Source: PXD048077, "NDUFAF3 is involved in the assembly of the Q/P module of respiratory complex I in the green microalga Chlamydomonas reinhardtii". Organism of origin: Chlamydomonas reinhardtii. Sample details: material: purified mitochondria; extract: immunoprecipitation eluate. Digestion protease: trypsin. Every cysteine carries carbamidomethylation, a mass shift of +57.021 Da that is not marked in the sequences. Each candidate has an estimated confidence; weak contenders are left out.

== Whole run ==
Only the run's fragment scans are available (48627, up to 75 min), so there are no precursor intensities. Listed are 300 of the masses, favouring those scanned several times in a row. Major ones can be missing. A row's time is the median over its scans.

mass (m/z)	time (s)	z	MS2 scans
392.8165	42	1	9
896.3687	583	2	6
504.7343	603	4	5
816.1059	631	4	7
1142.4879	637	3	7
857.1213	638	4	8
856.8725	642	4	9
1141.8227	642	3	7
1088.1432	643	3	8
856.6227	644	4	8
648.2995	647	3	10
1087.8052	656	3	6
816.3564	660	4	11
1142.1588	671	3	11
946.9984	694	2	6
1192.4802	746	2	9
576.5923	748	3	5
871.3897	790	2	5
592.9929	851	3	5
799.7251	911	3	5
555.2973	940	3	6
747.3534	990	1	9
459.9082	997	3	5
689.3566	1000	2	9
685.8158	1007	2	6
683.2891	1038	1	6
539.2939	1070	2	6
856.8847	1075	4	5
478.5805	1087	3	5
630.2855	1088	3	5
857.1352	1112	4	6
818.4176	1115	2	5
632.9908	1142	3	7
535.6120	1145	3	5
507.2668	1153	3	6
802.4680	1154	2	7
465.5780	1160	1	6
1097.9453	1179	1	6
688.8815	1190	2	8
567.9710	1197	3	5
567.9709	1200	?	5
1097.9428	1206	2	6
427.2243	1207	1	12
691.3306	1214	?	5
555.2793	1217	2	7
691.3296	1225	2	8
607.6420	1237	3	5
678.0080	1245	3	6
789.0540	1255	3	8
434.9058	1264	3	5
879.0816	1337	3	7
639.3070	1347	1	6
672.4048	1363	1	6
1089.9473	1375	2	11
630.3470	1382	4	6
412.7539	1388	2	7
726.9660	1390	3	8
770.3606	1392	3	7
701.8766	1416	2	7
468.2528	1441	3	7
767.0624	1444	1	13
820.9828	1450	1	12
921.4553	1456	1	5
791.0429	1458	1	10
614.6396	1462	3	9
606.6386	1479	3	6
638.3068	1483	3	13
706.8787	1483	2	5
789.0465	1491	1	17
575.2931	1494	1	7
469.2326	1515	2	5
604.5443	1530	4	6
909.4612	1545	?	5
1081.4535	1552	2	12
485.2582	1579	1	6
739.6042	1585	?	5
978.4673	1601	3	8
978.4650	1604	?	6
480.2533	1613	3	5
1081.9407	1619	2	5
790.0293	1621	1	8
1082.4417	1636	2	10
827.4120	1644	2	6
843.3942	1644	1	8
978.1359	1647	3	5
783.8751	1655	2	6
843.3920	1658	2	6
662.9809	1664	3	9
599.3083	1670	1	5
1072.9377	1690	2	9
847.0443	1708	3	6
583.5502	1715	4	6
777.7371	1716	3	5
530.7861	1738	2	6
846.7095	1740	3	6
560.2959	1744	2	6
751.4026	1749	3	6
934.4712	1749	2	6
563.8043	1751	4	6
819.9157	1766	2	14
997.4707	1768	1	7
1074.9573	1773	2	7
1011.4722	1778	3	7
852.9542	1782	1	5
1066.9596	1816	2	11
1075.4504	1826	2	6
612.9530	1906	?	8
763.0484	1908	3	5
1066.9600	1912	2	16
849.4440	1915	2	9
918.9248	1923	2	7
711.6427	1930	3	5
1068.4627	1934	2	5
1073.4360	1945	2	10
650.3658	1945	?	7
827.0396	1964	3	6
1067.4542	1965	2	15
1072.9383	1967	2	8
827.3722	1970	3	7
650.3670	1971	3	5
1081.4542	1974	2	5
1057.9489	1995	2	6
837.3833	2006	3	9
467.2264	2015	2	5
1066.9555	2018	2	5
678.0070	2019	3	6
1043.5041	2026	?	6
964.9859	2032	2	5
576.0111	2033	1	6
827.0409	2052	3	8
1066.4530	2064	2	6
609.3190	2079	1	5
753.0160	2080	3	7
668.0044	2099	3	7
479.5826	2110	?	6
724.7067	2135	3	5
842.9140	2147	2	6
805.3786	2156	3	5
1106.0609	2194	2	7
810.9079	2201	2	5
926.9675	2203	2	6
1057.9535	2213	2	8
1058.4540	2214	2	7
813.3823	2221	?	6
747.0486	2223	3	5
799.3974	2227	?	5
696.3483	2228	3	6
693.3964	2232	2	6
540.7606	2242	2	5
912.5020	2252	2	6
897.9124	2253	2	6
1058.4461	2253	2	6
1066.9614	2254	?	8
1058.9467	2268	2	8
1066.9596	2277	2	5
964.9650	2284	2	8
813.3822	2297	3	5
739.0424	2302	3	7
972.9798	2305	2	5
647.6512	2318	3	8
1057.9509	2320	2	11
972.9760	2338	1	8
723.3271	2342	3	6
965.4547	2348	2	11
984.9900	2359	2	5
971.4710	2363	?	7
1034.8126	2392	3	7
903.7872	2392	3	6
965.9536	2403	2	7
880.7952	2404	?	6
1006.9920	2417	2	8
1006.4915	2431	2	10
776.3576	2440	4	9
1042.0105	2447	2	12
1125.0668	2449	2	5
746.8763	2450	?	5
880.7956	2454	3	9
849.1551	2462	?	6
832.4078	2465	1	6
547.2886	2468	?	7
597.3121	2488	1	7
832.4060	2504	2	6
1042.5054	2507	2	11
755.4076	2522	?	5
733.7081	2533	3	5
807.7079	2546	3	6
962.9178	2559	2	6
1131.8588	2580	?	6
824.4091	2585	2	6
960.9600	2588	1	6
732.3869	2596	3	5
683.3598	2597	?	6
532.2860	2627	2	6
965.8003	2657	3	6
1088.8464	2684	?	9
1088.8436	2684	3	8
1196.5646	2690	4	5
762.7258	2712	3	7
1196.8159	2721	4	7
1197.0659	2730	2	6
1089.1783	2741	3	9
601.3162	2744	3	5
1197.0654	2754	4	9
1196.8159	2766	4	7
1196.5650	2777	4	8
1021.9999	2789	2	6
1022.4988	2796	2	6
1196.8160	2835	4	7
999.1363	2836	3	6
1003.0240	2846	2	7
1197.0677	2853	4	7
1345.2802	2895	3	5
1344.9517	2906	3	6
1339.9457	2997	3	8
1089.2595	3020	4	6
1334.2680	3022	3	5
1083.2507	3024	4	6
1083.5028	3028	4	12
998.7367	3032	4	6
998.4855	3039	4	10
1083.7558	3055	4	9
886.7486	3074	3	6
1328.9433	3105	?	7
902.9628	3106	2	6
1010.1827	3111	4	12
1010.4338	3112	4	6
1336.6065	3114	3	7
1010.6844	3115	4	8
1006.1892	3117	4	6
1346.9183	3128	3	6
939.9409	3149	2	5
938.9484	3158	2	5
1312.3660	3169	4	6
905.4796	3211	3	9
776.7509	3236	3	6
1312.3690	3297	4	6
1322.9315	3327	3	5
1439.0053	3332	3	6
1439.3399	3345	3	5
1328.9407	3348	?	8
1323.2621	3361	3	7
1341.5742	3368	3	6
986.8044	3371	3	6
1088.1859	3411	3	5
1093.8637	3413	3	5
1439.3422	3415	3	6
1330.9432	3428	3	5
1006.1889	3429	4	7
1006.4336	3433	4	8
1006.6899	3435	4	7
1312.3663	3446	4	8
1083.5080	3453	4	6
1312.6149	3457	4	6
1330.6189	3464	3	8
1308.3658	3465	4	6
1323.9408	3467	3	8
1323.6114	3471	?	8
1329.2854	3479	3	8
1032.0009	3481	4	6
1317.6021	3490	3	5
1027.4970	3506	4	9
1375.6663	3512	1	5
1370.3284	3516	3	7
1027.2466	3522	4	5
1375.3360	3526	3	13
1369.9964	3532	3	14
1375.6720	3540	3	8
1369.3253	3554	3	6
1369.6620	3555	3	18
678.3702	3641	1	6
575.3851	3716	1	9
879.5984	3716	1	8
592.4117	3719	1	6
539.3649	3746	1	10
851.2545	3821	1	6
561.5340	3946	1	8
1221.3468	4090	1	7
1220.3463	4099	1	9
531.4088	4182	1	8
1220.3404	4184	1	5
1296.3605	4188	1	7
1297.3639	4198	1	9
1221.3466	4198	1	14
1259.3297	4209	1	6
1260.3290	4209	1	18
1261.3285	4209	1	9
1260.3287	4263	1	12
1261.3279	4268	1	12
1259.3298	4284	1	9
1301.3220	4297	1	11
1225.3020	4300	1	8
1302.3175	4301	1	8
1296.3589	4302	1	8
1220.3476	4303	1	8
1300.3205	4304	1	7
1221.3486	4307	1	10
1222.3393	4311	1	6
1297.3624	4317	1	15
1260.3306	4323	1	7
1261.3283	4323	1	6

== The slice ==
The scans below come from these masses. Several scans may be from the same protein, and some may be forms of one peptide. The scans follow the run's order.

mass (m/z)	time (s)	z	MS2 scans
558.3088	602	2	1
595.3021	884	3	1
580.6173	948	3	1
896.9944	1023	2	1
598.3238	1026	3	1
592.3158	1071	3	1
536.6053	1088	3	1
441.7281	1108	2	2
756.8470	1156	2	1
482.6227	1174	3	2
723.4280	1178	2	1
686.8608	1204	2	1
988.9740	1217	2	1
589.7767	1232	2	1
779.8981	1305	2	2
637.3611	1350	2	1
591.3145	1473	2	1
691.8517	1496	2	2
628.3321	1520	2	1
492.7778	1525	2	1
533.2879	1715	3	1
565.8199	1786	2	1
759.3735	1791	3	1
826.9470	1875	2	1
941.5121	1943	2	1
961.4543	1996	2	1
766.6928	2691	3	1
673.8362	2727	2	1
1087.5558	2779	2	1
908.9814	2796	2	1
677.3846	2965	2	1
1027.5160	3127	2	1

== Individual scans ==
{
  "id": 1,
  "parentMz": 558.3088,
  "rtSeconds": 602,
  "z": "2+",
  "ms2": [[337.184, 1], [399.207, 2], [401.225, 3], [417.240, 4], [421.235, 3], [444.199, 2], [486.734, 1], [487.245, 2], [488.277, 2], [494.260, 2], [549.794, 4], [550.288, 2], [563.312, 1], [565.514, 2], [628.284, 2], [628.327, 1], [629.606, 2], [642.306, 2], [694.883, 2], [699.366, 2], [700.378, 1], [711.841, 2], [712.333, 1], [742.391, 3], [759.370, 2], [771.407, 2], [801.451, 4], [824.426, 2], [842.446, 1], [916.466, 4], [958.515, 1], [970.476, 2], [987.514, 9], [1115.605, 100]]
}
Fragment ions: y(5) = 417.240, y(6) = 488.277, y(10) = 916.466, y(11) = 987.514, y(11)(2+) = 494.260, b(6) = 628.327, b(7) = 699.366, y(11)-NH3 = 970.476, b(9)-NH3 = 824.426, p-NH3(2+) = 549.794, p = 1115.605
Assignment: KAIEDAAAAGAK
Confidence: likely
Source protein: CN hydrolase domain-containing protein (CHLRE_11g467717v5, A0A2K3D7T0), if the peptide is right

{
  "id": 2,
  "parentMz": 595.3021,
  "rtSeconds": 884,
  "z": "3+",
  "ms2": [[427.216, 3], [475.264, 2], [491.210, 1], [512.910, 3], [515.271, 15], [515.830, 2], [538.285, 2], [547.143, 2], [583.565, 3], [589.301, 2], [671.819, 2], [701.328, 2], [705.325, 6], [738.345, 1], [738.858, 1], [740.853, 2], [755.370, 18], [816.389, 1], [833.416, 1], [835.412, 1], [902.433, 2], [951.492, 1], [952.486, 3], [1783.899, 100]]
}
Fragment ions: y(4) = 475.264, y(6) = 705.325, y(7) = 833.416, y(9)(2+) = 515.271, b(7) = 755.370, b(9) = 951.492, y(7)-NH3 = 816.389, b(7)-NH3 = 738.345, p-H2O(3+) = 589.301, p = 1783.899
Assignment: EGLRPSDPVKDDSVNR
Confidence: very likely
Source protein: Small ribosomal subunit protein uS15c (CHLRE_17g731250v5, A0A2K3CQY8)

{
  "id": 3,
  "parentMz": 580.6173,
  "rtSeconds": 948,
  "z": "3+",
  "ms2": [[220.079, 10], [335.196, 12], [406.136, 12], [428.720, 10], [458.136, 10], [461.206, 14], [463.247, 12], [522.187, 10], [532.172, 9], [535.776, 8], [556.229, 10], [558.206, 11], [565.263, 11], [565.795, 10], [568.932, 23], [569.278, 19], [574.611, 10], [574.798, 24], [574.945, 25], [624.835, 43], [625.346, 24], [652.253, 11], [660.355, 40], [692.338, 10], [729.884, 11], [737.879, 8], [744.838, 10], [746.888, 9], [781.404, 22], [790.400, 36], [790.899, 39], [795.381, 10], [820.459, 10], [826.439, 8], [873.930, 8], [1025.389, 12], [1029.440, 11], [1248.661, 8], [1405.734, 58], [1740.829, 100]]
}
Fragment ions: y(3) = 335.196, y(11)(2+) = 574.798, y(14) = 1405.734, y(15)(2+) = 746.888, y(16)(2+) = 790.400, y(11)-H2O(2+) = 565.795, y(15)-H2O(2+) = 737.879, y(16)-H2O(2+) = 781.404, b(15)-H2O(2+) = 744.838, a(2) = 220.079, p-H2O(3+) = 574.611, p-NH3(3+) = 574.945, y(16)(2+) M+1 = 790.899
Assignment: CSSSAVTDGVRVDATSK
Confidence: very likely
Source protein: Uncharacterized protein (CHLRE_09g387134v5, A8J116)

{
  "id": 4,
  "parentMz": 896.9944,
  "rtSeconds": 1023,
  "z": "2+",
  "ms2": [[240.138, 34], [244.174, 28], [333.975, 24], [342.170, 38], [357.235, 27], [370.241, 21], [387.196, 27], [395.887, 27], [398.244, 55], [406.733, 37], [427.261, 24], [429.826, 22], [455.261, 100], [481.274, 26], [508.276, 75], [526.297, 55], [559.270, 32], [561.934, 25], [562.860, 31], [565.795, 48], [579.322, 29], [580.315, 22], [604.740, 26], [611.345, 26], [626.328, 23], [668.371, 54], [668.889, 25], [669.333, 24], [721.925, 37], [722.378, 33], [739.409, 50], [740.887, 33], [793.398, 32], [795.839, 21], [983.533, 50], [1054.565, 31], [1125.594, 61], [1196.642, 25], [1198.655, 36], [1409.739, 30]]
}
Fragment ions: y(12) = 983.533, y(13) = 1054.565, y(14) = 1125.594, y(15) = 1196.642, y(18) = 1409.739, y(19)(2+) = 740.887, b(5) = 455.261, b(6) = 526.297, b(8) = 668.371, b(9) = 739.409, b(7)-H2O = 579.322, b(7)-NH3 = 580.315, b(9)-NH3 = 722.378
Assignment: AQLAAAAAAAGGGGPAGSKAPK
Confidence: very likely
Source protein: 3-methyl-2-oxobutanoate hydroxymethyltransferase (CHLRE_12g508550v5, A0A2K3D2Q6)

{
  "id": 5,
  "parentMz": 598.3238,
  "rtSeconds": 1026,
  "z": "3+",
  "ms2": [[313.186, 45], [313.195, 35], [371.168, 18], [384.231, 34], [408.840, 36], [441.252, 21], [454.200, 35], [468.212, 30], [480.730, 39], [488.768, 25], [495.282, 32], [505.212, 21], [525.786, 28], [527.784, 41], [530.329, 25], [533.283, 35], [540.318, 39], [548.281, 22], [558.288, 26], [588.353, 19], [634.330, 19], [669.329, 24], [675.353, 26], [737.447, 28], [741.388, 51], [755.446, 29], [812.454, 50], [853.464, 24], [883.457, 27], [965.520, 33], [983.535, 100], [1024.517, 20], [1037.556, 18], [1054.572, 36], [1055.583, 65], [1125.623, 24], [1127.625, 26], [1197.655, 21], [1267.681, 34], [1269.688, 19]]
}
Fragment ions: y(5) = 530.329, y(8) = 755.446, y(9) = 812.454, y(12) = 983.535, y(13) = 1054.572, y(13)(2+) = 527.784, y(14) = 1125.623, y(16) = 1267.681, y(16)(2+) = 634.330, b(3) = 313.186, b(4) = 384.231, y(12)-H2O = 965.520, y(13)-NH3 = 1037.556
Assignment: AQLAAAAAAAGGGGPAGSKAPK
Confidence: very likely
Source protein: 3-methyl-2-oxobutanoate hydroxymethyltransferase (CHLRE_12g508550v5, A0A2K3D2Q6)

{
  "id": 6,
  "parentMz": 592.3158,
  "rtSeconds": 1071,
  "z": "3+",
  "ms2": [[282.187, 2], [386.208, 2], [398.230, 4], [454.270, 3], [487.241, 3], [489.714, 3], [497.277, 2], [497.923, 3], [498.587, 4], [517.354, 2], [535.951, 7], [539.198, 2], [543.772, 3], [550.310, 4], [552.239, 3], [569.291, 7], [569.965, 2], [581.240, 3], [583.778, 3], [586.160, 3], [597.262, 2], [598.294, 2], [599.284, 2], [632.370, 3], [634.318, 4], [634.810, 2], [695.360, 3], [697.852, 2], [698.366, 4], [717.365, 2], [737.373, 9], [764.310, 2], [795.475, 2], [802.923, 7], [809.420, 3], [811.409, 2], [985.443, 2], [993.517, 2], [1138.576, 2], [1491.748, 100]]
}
Fragment ions: y(10) = 1138.576, y(13)(2+) = 697.852, y(14) = 1491.748, y(14)(3+) = 497.923, y(15)(2+) = 802.923, y(14)-H2O(2+) = 737.373, PAGQQD internal = 597.262
Assignment: VALPAGQQDTYATSKPK
Confidence: very likely
Source protein: Dynein regulatory complex subunit 7 (CHLRE_14g612700v5, A0A2K3CXC4)

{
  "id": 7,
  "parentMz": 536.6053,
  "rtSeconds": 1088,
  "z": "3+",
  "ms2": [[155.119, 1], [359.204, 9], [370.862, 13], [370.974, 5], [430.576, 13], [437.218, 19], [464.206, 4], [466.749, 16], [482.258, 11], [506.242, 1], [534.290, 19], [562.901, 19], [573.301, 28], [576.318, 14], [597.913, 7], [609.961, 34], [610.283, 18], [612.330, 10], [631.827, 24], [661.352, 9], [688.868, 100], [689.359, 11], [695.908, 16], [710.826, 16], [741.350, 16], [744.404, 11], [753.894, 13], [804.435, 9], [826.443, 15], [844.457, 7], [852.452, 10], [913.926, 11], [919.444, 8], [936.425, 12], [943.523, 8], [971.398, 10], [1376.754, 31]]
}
Fragment ions: y(3) = 359.204, y(5) = 573.301, y(8) = 844.457, y(9) = 943.523, y(11)(2+) = 576.318, y(13) = 1376.754, y(13)(2+) = 688.868, b(9) = 936.425, y(8)-H2O = 826.443, y(12)-NH3(2+) = 631.827
Assignment: ACPQAHVTAVDVSPR
Confidence: near certain
Source protein: Methyltransferase domain-containing protein (CHLRE_02g095090v5, A0A2K3E1P6)

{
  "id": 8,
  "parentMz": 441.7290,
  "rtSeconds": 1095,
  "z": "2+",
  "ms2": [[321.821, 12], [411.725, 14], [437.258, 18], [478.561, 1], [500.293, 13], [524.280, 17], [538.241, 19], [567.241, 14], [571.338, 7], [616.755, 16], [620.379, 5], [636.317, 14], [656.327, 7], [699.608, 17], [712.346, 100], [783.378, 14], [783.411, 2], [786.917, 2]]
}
Fragment ions: y(3) = 437.258, y(4) = 524.280, y(6) = 712.346, y(7) = 783.378
Assignment: VAGMSYVR
Confidence: near certain
Source protein: Uncharacterized protein (CHLRE_10g420700v5, A8ICT4)

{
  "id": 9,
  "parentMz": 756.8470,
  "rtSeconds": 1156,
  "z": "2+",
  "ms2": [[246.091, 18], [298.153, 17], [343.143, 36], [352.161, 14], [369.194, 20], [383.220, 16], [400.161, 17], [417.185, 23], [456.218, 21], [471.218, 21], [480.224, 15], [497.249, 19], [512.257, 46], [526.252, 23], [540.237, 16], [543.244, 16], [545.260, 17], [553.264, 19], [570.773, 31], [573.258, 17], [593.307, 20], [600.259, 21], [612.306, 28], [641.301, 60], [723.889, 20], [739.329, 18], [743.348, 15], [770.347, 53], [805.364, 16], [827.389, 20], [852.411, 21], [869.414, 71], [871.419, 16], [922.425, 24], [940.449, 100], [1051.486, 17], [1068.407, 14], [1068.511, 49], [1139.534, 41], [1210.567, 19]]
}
Fragment ions: y(3) = 383.220, y(4) = 512.257, y(5) = 641.301, y(6) = 770.347, y(7) = 869.414, y(8) = 940.449, y(9) = 1068.511, y(10) = 1139.534, y(11) = 1210.567, b(3) = 246.091, b(9) = 743.348, y(8)-H2O = 922.425, y(9)-NH3 = 1051.486, y(9)-NH3(2+) = 526.252
Assignment: GMGGAAQAVEEEAHR
Confidence: near certain
Source protein: 3-methyl-2-oxobutanoate hydroxymethyltransferase (CHLRE_12g508550v5, A0A2K3D2Q6)

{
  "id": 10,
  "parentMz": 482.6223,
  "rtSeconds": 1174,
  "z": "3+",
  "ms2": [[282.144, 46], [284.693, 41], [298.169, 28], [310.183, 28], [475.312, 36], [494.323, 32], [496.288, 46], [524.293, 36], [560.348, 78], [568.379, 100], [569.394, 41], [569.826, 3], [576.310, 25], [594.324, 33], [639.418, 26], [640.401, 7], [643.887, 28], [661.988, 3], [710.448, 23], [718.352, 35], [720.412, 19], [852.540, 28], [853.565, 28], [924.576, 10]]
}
Fragment ions: y(5) = 568.379, y(5)(2+) = 284.693, y(6) = 639.418, y(7) = 710.448, y(9) = 852.540, y(12)(2+) = 560.348, b(7) = 594.324, y(14)-NH3(2+) = 643.887, b(7)-H2O = 576.310, PSP internal = 282.144
Assignment: AAPSPVAAAAAPPKVK
Confidence: very likely
Source protein: methylmalonate-semialdehyde dehydrogenase (CoA acylating) (CHLRE_16g675650v5, A8J3L9)

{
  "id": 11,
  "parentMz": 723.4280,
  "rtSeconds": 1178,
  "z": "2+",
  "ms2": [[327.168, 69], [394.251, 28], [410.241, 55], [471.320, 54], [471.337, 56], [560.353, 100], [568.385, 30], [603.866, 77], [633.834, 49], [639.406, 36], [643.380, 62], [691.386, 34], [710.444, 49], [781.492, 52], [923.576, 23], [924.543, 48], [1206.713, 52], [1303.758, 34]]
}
The same neutral mass as scan 10, at another charge and at about the same time. Recurring here: that scan's y(5), y(7) and y(12)(2+).
Fragment ions: y(4) = 471.337, y(5) = 568.385, y(7) = 710.444, y(8) = 781.492, y(10) = 923.576, y(12)(2+) = 560.353, y(13) = 1206.713, y(13)(2+) = 603.866, y(14) = 1303.758, b(4) = 327.168, y(14)-H2O(2+) = 643.380, PVAAA internal = 410.241
Assignment: AAPSPVAAAAAPPKVK
Confidence: near certain
Source protein: methylmalonate-semialdehyde dehydrogenase (CoA acylating) (CHLRE_16g675650v5, A8J3L9)

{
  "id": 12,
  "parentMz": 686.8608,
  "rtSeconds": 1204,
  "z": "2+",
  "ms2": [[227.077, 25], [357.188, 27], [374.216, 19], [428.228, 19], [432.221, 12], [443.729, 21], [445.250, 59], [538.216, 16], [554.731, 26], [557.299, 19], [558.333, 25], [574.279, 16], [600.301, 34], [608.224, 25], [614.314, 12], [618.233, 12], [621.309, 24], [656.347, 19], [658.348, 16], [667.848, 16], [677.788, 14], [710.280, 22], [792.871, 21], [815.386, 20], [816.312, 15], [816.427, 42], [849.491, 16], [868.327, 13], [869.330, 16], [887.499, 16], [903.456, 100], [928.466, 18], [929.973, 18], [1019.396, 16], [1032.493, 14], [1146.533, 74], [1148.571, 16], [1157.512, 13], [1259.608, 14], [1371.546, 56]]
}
Fragment ions: y(3) = 374.216, y(4) = 445.250, y(5) = 558.333, y(7) = 816.427, y(8) = 903.456, y(9) = 1032.493, y(10) = 1146.533, y(11) = 1259.608, b(5) = 557.299, b(7) = 815.386, b(8) = 928.466, y(3)-NH3 = 357.188, y(4)-NH3 = 428.228, y(11)-H2O(2+) = 621.309
Assignment: LINESEEIAAQR
Confidence: near certain
Source protein: Dynamin-related GTPase (CHLRE_05g245950v5, A0A2K3DS62)

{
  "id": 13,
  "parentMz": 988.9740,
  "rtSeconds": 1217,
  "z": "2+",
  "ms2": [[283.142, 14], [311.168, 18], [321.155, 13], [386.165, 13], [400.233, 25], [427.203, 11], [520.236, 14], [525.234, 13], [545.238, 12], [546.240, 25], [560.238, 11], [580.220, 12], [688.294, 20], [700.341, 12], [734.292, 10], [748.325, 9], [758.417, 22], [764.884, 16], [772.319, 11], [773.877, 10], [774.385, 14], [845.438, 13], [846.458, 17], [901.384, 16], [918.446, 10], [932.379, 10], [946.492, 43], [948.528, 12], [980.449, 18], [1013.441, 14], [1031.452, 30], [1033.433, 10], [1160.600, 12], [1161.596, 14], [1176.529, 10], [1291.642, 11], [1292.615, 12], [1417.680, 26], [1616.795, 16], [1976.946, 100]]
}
Fragment ions: y(4) = 400.233, y(8) = 758.417, y(9) = 845.438, y(10) = 946.492, y(12) = 1160.600, y(14) = 1417.680, b(9) = 932.379, b(10) = 1031.452, y(14)-H2O(2+) = 700.341, b(4)-H2O = 283.142, b(10)-H2O = 1013.441, p-NH3(2+) = 980.449, p = 1976.946, QQE internal = 386.165, y(12) M+1 = 1161.596
Assignment: AAGTMQQEDVTSVSATGAPR
Confidence: very likely
Source protein: phosphoribosylaminoimidazole carboxylase (CHLRE_12g503300v5, A8IJJ8)

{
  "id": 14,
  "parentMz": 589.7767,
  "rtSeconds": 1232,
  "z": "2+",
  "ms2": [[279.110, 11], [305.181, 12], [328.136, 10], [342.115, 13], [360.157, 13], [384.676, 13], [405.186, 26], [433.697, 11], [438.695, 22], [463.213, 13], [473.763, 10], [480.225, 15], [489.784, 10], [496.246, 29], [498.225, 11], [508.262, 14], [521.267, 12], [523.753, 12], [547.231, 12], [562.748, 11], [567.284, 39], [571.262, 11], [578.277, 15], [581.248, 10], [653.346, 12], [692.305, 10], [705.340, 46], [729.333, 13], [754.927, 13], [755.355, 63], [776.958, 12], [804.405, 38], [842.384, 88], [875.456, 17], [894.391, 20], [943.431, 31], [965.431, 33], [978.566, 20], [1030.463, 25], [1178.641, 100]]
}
Fragment ions: y(4) = 496.246, y(5) = 567.284, y(7) = 755.355, y(8) = 842.384, y(9) = 943.431, y(10) = 1030.463, y(9)-H2O(2+) = 463.213
Assignment: FSTSGMAYTGR with an M+1 precursor
Confidence: near certain
Source protein: Uncharacterized protein (CHLRE_09g387134v5, A8J116)

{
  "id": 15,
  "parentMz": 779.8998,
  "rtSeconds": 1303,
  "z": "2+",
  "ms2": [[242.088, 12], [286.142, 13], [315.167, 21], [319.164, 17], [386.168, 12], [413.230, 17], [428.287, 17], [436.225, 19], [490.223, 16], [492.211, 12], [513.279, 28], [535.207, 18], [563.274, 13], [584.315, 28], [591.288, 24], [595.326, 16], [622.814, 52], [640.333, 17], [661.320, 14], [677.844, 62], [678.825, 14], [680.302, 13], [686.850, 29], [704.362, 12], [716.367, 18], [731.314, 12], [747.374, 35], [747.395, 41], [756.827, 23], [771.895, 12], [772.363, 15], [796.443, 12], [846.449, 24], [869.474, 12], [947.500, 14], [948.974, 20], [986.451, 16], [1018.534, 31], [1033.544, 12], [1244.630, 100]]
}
Fragment ions: y(5) = 513.279, y(6) = 584.315, y(7) = 747.374, y(8) = 846.449, y(9) = 947.500, y(10) = 1018.534, y(12) = 1244.630, y(12)(2+) = 622.814, y(13)(2+) = 686.850, b(3) = 315.167, y(13)-H2O(2+) = 677.844, PEATVY internal = 661.320
Assignment: SVQPEATVYAGPSPR
Confidence: near certain
Source protein: 3-methyl-2-oxobutanoate hydroxymethyltransferase (CHLRE_12g508550v5, A0A2K3D2Q6)

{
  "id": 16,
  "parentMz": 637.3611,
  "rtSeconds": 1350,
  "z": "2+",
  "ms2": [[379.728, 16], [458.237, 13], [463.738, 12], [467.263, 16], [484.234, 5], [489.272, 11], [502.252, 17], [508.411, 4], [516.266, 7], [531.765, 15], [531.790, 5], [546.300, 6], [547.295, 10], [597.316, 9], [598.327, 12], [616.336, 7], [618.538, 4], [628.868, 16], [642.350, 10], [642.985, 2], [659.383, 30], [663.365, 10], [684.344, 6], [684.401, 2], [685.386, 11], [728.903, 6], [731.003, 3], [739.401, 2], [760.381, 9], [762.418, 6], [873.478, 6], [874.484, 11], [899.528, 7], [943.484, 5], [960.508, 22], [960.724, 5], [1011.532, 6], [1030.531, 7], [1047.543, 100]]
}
Fragment ions: y(4) = 489.272, y(5) = 546.300, y(6) = 659.383, y(7)(2+) = 379.728, y(8) = 873.478, y(9) = 960.508, y(10) = 1047.543, b(5) = 516.266, y(6)-NH3 = 642.350, y(9)-NH3 = 943.484
Assignment: LLSSDVLGKGER
Confidence: near certain
Source protein: Small ribosomal subunit protein uS15c (CHLRE_17g731250v5, A0A2K3CQY8)

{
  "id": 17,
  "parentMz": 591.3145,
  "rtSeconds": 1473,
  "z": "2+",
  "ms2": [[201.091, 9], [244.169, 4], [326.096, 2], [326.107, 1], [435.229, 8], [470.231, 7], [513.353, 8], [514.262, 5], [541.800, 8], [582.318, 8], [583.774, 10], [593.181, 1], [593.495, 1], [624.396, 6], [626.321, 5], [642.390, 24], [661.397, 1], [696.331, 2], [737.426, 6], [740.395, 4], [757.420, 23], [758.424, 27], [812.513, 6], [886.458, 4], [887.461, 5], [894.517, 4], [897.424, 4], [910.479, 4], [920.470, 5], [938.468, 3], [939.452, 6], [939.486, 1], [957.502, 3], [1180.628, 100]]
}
Fragment ions: y(2) = 244.169, y(4) = 513.353, y(5) = 642.390, y(6) = 757.420, y(7) = 886.458, y(8) = 957.502, b(8) = 938.468, y(6)-NH3 = 740.395, y(7)-NH3(2+) = 435.229, y(8)-H2O = 939.486, p-H2O(2+) = 582.318, DELR internal = 514.262
Assignment: [Gln->pyro-Glu]-QLAEDELRPK
Confidence: near certain
Source protein: Dynein regulatory complex subunit 7 (CHLRE_14g612700v5, A0A2K3CXC4)

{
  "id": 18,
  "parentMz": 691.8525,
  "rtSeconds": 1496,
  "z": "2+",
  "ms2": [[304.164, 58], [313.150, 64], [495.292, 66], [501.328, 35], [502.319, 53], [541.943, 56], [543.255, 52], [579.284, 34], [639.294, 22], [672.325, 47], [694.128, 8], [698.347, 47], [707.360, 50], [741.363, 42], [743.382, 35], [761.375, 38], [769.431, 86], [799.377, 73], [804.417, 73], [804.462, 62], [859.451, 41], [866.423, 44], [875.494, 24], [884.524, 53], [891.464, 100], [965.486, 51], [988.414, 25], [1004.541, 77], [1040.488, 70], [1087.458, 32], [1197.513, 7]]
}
Fragment ions: y(7) = 707.360, y(8) = 804.417, y(9) = 891.464, y(10) = 1004.541, b(5) = 579.284, b(10) = 1040.488
Assignment: SYQLSPGYGSVPK
Confidence: very likely
Source protein: NIPSNAP domain-containing protein (CHLRE_01g015750v5, A0A2K3E5U6)

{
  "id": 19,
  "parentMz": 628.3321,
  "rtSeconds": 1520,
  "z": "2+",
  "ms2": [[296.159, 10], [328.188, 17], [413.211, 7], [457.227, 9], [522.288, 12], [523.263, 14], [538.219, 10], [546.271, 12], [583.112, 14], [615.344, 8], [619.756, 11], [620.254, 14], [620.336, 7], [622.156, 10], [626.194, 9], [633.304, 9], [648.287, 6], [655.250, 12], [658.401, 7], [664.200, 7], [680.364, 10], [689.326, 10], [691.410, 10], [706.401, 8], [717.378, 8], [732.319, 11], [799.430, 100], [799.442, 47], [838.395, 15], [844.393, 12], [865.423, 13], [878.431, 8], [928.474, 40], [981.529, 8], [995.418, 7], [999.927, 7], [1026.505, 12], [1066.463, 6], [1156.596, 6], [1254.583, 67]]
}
Fragment ions: y(5) = 615.344, y(7) = 799.430, y(8) = 928.474, y(10) = 1156.596, b(3) = 328.188, b(4) = 457.227
Assignment: VDIEPSPETIR
Confidence: very likely
Source protein: phosphoribosylaminoimidazole carboxylase (CHLRE_12g503300v5, A8IJJ8)

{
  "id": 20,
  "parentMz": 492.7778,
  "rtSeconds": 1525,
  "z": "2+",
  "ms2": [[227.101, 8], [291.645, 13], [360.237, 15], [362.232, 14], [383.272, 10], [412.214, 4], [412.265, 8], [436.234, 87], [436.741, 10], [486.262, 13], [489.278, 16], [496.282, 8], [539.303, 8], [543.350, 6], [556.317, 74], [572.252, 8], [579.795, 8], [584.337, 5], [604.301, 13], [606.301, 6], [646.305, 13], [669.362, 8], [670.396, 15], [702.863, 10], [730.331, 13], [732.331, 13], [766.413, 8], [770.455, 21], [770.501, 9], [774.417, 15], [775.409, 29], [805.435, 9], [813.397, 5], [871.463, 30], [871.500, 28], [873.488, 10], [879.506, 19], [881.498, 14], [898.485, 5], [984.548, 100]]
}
Fragment ions: y(5) = 489.278, y(6) = 604.301, y(8) = 774.417, y(9) = 871.463, y(9)(2+) = 436.234, b(5) = 496.282, b(9) = 879.506, p = 984.548
Assignment: LPGLDRVGAS
Confidence: very likely
Source protein: methylmalonate-semialdehyde dehydrogenase (CoA acylating) (CHLRE_16g675650v5, A8J3L9)

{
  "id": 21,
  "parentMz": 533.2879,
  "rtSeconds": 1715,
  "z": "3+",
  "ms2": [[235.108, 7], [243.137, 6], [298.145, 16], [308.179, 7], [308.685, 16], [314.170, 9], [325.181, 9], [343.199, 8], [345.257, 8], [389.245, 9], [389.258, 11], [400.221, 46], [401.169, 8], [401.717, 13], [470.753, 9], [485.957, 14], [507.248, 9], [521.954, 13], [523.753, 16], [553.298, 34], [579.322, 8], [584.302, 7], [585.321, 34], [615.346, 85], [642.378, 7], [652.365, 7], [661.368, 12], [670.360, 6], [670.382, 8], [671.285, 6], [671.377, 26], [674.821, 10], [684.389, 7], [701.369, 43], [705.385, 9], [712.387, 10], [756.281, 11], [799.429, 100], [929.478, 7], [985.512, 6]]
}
Against scan 19, this peptide measures about 342.19 Da heavier. Shared peaks include that scan's y(5). Moved by the same mass: scan 19's b(3) to 670.382 (b(6) here), b(4) to 799.429 (b(7) here).
Fragment ions: y(3) = 389.245, y(5) = 615.346, y(5)(2+) = 308.179, b(3) = 343.199, b(6) = 670.382, b(7) = 799.429, b(7)(2+) = 400.221, b(13)(2+) = 712.387, b(3)-H2O = 325.181, b(6)-H2O = 652.365, IE internal = 243.137
Assignment: DVKVDIEPSPETIR
Confidence: very likely
Source protein: phosphoribosylaminoimidazole carboxylase (CHLRE_12g503300v5, A8IJJ8)

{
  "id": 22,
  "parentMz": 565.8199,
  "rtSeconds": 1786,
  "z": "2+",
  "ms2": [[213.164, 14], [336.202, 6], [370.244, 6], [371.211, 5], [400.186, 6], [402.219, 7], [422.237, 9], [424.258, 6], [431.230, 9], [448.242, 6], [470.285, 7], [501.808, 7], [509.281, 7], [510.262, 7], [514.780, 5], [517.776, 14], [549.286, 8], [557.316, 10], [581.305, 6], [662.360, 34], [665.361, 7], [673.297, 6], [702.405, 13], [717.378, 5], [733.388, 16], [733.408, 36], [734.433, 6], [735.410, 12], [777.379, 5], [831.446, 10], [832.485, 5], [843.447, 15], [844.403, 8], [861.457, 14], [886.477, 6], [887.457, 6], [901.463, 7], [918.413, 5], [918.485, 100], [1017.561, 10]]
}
Fragment ions: y(3) = 448.242, y(4) = 549.286, y(5) = 662.360, y(6) = 733.408, y(7) = 861.457, y(7)(2+) = 431.230, y(8) = 918.485, y(9) = 1017.561, y(9)(2+) = 509.281, b(2) = 213.164, b(8) = 843.447, y(7)-H2O(2+) = 422.237, y(8)-NH3 = 901.463, p-NH3(2+) = 557.316
Assignment: LVGQALTCLR
Confidence: near certain
Source protein: Uncharacterized protein (CHLRE_09g387134v5, A8J116)

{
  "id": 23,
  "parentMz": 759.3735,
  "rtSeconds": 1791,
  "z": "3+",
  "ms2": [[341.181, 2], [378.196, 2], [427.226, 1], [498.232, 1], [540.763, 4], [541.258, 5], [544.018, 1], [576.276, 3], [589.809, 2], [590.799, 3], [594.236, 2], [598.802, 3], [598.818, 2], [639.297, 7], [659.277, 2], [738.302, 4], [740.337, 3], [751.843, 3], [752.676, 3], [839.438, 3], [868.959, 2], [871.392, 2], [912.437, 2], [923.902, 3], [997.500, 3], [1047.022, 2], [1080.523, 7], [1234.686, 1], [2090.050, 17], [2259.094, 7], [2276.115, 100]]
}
Fragment ions: y(4) = 378.196, y(7) = 639.297, y(8) = 740.337, y(10) = 912.437, y(12) = 1080.523, y(12)(2+) = 540.763, y(13)(2+) = 576.276, y(18)(2+) = 839.438, y(22) = 2090.050, b(11)(2+) = 598.802, b(11)-H2O(2+) = 589.809, p = 2276.115, PAAT internal = 341.181
Assignment: WPAEDIRGISAPAATTSSSSGSK
Confidence: very likely
Source protein: methylmalonate-semialdehyde dehydrogenase (CoA acylating) (CHLRE_16g675650v5, A8J3L9)

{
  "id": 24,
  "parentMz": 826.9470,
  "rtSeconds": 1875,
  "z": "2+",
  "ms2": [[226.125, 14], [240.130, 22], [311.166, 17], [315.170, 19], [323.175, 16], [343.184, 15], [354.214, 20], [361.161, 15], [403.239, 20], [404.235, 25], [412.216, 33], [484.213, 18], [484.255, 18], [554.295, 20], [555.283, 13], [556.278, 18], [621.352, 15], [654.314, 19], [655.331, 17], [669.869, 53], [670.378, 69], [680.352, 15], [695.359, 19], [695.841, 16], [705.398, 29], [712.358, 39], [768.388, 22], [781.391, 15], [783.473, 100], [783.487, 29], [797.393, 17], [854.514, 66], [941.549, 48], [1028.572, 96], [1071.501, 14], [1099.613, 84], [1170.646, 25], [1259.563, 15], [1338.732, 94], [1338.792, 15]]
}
Fragment ions: y(7) = 783.473, y(8) = 854.514, y(9) = 941.549, y(10) = 1028.572, y(11) = 1099.613, y(12) = 1170.646, y(13)(2+) = 621.352, y(14) = 1338.732, y(14)(2+) = 669.869, y(15)(2+) = 705.398, b(4) = 315.170, b(5) = 412.216, b(7) = 554.295, b(9) = 712.358, b(10)-H2O = 781.391
Assignment: ATAAPAAASSAPGLIEVR
Confidence: near certain
Source protein: NIPSNAP domain-containing protein (CHLRE_01g015750v5, A0A2K3E5U6)

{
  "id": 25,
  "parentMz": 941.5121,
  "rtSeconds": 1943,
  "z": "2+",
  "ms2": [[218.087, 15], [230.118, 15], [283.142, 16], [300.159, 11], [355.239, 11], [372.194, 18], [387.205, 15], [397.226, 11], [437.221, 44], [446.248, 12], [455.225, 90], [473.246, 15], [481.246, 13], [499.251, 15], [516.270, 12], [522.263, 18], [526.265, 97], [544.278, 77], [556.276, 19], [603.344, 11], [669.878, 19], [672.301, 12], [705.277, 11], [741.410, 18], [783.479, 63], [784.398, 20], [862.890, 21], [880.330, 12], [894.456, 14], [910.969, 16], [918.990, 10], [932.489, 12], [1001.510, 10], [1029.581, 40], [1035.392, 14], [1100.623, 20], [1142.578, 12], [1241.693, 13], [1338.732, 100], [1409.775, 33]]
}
Fragment ions: y(7) = 783.479, y(13) = 1241.693, y(14)(2+) = 669.878, y(15) = 1409.775, b(3) = 230.118, b(7) = 544.278, b(4)-H2O = 283.142, b(6)-H2O = 455.225, b(7)-H2O = 526.265
Assignment: SAAATAAPAAASSAPGLIEVR
Confidence: very likely
Source protein: NIPSNAP domain-containing protein (CHLRE_01g015750v5, A0A2K3E5U6)

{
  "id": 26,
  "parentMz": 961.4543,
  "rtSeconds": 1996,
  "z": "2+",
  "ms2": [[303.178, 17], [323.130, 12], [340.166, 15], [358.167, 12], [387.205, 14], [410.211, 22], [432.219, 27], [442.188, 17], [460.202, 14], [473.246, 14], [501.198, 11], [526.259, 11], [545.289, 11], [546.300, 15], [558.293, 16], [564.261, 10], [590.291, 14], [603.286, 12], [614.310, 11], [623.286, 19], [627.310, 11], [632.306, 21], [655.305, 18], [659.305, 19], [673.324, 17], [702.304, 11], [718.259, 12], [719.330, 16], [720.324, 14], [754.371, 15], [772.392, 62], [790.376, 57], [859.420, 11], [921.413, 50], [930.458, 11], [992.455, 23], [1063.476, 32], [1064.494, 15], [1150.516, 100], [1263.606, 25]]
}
Fragment ions: y(2) = 303.178, y(3) = 432.219, y(5) = 632.306, y(6) = 719.330, y(7) = 790.376, y(8) = 921.413, y(9) = 992.455, y(10) = 1063.476, y(11) = 1150.516, y(12) = 1263.606, b(8) = 659.305, b(9) = 772.392, b(10) = 859.420, b(11) = 930.458, y(6)-NH3 = 702.304, b(7)-H2O = 526.259, b(9)-H2O = 754.371
Assignment: GAAVSASDISAAMASEAEQR
Confidence: near certain
Source protein: Magnesium-protoporphyrin IX methyltransferase C-terminal domain-containing protein (CHLRE_12g498550v5, A8JGJ6)

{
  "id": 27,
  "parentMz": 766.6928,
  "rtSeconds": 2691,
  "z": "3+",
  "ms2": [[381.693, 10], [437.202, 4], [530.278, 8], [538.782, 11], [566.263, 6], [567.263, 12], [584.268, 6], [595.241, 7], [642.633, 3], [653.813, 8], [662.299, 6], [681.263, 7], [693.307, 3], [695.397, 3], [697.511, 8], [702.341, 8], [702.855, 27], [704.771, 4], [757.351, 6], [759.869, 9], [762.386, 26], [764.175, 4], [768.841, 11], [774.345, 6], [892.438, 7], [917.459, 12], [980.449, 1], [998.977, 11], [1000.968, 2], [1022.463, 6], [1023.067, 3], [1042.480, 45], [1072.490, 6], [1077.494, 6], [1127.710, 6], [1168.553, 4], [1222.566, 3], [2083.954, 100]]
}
Fragment ions: y(4) = 566.263, y(6) = 762.386, y(6)(2+) = 381.693, y(8) = 1077.494, y(10)(2+) = 653.813, y(11)(2+) = 702.341, y(12)(2+) = 759.869, y(16)(2+) = 998.977, y(17) = 2083.954, y(17)(2+) = 1042.480, b(6) = 693.307, b(13)(2+) = 768.841, y(7)-H2O(2+) = 437.202
Assignment: DVSYDLSDPTKWEPVFEDR
Confidence: near certain
Source protein: Dynein regulatory complex subunit 7 (CHLRE_14g612700v5, A0A2K3CXC4)

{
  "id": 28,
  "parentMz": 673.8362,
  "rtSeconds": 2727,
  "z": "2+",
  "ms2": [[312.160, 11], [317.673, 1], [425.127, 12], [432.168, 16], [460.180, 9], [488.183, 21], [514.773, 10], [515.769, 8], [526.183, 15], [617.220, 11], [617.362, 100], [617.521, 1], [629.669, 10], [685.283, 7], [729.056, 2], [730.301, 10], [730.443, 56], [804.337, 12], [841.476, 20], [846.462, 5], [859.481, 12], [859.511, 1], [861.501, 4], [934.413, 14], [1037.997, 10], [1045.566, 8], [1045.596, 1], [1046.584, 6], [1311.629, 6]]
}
Fragment ions: y(5) = 617.362, y(6) = 730.443, y(7) = 859.481, y(8) = 1045.566, b(4) = 488.183, b(5) = 617.220, b(6) = 730.301, y(7)-H2O = 841.476, y(8)-NH3(2+) = 514.773, a(4) = 460.180
Assignment: DGEWEISEIIR
Confidence: very likely
Source protein: Dynein regulatory complex subunit 7 (CHLRE_14g612700v5, A0A2K3CXC4)

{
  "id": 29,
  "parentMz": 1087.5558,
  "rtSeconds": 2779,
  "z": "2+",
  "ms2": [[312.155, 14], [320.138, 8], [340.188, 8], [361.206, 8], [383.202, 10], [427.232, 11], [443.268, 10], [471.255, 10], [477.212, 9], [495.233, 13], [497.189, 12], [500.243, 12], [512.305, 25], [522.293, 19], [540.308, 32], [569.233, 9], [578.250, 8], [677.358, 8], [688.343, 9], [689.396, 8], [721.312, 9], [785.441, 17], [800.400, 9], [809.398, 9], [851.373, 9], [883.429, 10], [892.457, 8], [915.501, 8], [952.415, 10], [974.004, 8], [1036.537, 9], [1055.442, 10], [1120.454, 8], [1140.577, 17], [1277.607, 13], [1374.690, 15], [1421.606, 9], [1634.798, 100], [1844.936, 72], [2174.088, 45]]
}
Fragment ions: y(3) = 361.206, y(7) = 785.441, y(10) = 1140.577, y(12) = 1374.690, y(14) = 1634.798, y(16) = 1844.936, b(5) = 540.308, y(14)-NH3(2+) = 809.398, b(3)-H2O = 312.155, b(5)-H2O = 522.293, a(5) = 512.305, p = 2174.088
Assignment: EVTPLPYSFPEEPVVEDVK
Confidence: very likely
Source protein: Peptidase M16 C-terminal domain-containing protein (CHLRE_16g647500v5, A0A2K3CSK6)

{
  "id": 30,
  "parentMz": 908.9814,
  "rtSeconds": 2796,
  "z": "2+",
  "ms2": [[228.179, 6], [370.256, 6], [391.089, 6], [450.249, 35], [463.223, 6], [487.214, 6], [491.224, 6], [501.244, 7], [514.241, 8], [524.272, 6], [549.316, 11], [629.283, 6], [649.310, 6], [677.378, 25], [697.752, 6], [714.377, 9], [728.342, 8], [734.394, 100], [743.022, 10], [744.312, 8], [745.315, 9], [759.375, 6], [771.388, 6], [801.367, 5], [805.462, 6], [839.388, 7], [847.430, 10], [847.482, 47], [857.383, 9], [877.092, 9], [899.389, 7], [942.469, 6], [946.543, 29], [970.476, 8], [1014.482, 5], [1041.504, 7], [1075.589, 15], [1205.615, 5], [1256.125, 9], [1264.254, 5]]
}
Fragment ions: y(4) = 450.249, y(5) = 549.316, y(7) = 677.378, y(8) = 734.394, y(9) = 847.482, y(10) = 946.543, y(11) = 1075.589, b(9) = 970.476
Assignment: LLAADEEEVLGGAVGAFR
Confidence: very likely
Source protein: Uncharacterized protein (CHLRE_06g300550v5, A0A2K3DQY7)

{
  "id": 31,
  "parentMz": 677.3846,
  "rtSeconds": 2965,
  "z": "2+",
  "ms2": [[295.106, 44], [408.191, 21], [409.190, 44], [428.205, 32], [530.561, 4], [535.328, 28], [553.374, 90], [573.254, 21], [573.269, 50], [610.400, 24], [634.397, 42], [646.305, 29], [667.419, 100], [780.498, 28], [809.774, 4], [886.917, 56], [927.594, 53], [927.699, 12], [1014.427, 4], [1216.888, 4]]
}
Fragment ions: none
Assignment: no peptide assigned

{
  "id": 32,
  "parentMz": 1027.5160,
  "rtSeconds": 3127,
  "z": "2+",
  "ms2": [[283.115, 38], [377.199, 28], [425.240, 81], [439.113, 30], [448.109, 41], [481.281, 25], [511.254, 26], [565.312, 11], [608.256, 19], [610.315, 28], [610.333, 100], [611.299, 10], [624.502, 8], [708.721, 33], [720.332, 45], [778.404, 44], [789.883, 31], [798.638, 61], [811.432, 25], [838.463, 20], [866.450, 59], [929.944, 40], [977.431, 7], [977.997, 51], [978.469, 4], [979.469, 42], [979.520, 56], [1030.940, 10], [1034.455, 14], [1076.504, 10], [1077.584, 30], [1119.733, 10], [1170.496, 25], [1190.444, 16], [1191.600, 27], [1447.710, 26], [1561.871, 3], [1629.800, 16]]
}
Fragment ions: y(3) = 377.199, y(6) = 720.332, y(8) = 977.431, y(9) = 1076.504, y(15) = 1629.800, y(18)(2+) = 977.997, b(4) = 425.240, b(6) = 610.315, b(8) = 778.404, b(11) = 1077.584, PIDGQ internal = 511.254
Assignment: VPIDGQPASIVQELDDMAR
Confidence: very likely
Source protein: Dynamin-related GTPase (CHLRE_05g245950v5, A0A2K3DS62)

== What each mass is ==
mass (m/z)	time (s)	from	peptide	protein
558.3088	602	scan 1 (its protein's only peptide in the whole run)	KAIEDAAAAGAK (uncertain)	CN hydrolase domain-containing protein (A0A2K3D7T0), if the peptide is right (rests on one peptide)
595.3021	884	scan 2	EGLRPSDPVKDDSVNR	Small ribosomal subunit protein uS15c (A0A2K3CQY8)
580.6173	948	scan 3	CSSSAVTDGVRVDATSK	Uncharacterized protein (A8J116)
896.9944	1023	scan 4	AQLAAAAAAAGGGGPAGSKAPK	3-methyl-2-oxobutanoate hydroxymethyltransferase (A0A2K3D2Q6)
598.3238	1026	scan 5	AQLAAAAAAAGGGGPAGSKAPK	3-methyl-2-oxobutanoate hydroxymethyltransferase (A0A2K3D2Q6)
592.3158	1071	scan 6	VALPAGQQDTYATSKPK	Dynein regulatory complex subunit 7 (A0A2K3CXC4)
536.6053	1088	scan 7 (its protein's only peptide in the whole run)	ACPQAHVTAVDVSPR	Methyltransferase domain-containing protein (A0A2K3E1P6) (rests on one peptide)
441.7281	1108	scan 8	VAGMSYVR	Uncharacterized protein (A8ICT4)
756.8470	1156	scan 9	GMGGAAQAVEEEAHR	3-methyl-2-oxobutanoate hydroxymethyltransferase (A0A2K3D2Q6)
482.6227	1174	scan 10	AAPSPVAAAAAPPKVK	methylmalonate-semialdehyde dehydrogenase (CoA acylating) (A8J3L9)
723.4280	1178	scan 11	AAPSPVAAAAAPPKVK	methylmalonate-semialdehyde dehydrogenase (CoA acylating) (A8J3L9)
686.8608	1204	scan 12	LINESEEIAAQR	Dynamin-related GTPase (A0A2K3DS62)
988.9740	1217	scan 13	AAGTMQQEDVTSVSATGAPR	phosphoribosylaminoimidazole carboxylase (A8IJJ8)
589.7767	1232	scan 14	FSTSGMAYTGR with an M+1 precursor	Uncharacterized protein (A8J116)
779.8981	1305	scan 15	SVQPEATVYAGPSPR	3-methyl-2-oxobutanoate hydroxymethyltransferase (A0A2K3D2Q6)
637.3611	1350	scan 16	LLSSDVLGKGER	Small ribosomal subunit protein uS15c (A0A2K3CQY8)
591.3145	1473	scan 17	[Gln->pyro-Glu]-QLAEDELRPK	Dynein regulatory complex subunit 7 (A0A2K3CXC4)
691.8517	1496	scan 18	SYQLSPGYGSVPK	NIPSNAP domain-containing protein (A0A2K3E5U6)
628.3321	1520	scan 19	VDIEPSPETIR	phosphoribosylaminoimidazole carboxylase (A8IJJ8)
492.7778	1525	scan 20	LPGLDRVGAS	methylmalonate-semialdehyde dehydrogenase (CoA acylating) (A8J3L9)
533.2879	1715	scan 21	DVKVDIEPSPETIR	phosphoribosylaminoimidazole carboxylase (A8IJJ8)
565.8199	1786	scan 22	LVGQALTCLR	Uncharacterized protein (A8J116)
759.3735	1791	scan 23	WPAEDIRGISAPAATTSSSSGSK	methylmalonate-semialdehyde dehydrogenase (CoA acylating) (A8J3L9)
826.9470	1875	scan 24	ATAAPAAASSAPGLIEVR	NIPSNAP domain-containing protein (A0A2K3E5U6)
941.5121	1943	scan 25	SAAATAAPAAASSAPGLIEVR	NIPSNAP domain-containing protein (A0A2K3E5U6)
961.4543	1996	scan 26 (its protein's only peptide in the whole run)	GAAVSASDISAAMASEAEQR	Magnesium-protoporphyrin IX methyltransferase C-terminal domain-containing protein (A8JGJ6) (rests on one peptide)
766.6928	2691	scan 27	DVSYDLSDPTKWEPVFEDR	Dynein regulatory complex subunit 7 (A0A2K3CXC4)
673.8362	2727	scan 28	DGEWEISEIIR	Dynein regulatory complex subunit 7 (A0A2K3CXC4)
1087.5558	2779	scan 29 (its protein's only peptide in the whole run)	EVTPLPYSFPEEPVVEDVK	Peptidase M16 C-terminal domain-containing protein (A0A2K3CSK6) (rests on one peptide)
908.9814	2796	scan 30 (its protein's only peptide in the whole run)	LLAADEEEVLGGAVGAFR	Uncharacterized protein (A0A2K3DQY7) (rests on one peptide)
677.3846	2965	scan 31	unlabelled	-
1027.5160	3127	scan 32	VPIDGQPASIVQELDDMAR	Dynamin-related GTPase (A0A2K3DS62)

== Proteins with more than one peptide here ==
- Scans 2 and 16: 2 peptides of Small ribosomal subunit protein uS15c (CHLRE_17g731250v5, A0A2K3CQY8). These scans cover residues 115-126 and 225-240 of its 300 residues.
- Scans 3, 14 and 22: 3 peptides of Uncharacterized protein (CHLRE_09g387134v5, A8J116). These scans cover residues 102-111 and 122-149 of its 260 residues.
- Scans 4, 5, 9 and 15: 3 peptides of 3-methyl-2-oxobutanoate hydroxymethyltransferase (CHLRE_12g508550v5, A0A2K3D2Q6). These scans cover residues 259-273, 564-578 and 584-605 of its 605 residues.
- Scans 6, 17, 27 and 28: 4 peptides of Dynein regulatory complex subunit 7 (CHLRE_14g612700v5, A0A2K3CXC4). These scans cover residues 534-550, 613-622, 991-1009 and 1425-1435 of its 1598 residues.
- Scans 10, 11, 20 and 23: 3 peptides of methylmalonate-semialdehyde dehydrogenase (CoA acylating) (CHLRE_16g675650v5, A8J3L9). These scans cover residues 22-37, 513-535 and 544-553 of its 553 residues.
- Scans 12 and 32: 2 peptides of Dynamin-related GTPase (CHLRE_05g245950v5, A0A2K3DS62). These scans cover residues 152-170 and 596-607 of its 628 residues.
- Scans 13, 19 and 21: 3 peptides of phosphoribosylaminoimidazole carboxylase (CHLRE_12g503300v5, A8IJJ8). These scans cover residues 56-75 and 160-173 of its 651 residues.
- Scans 18, 24 and 25: 3 peptides of NIPSNAP domain-containing protein (CHLRE_01g015750v5, A0A2K3E5U6). These scans cover residues 37-57 and 180-192 of its 280 residues.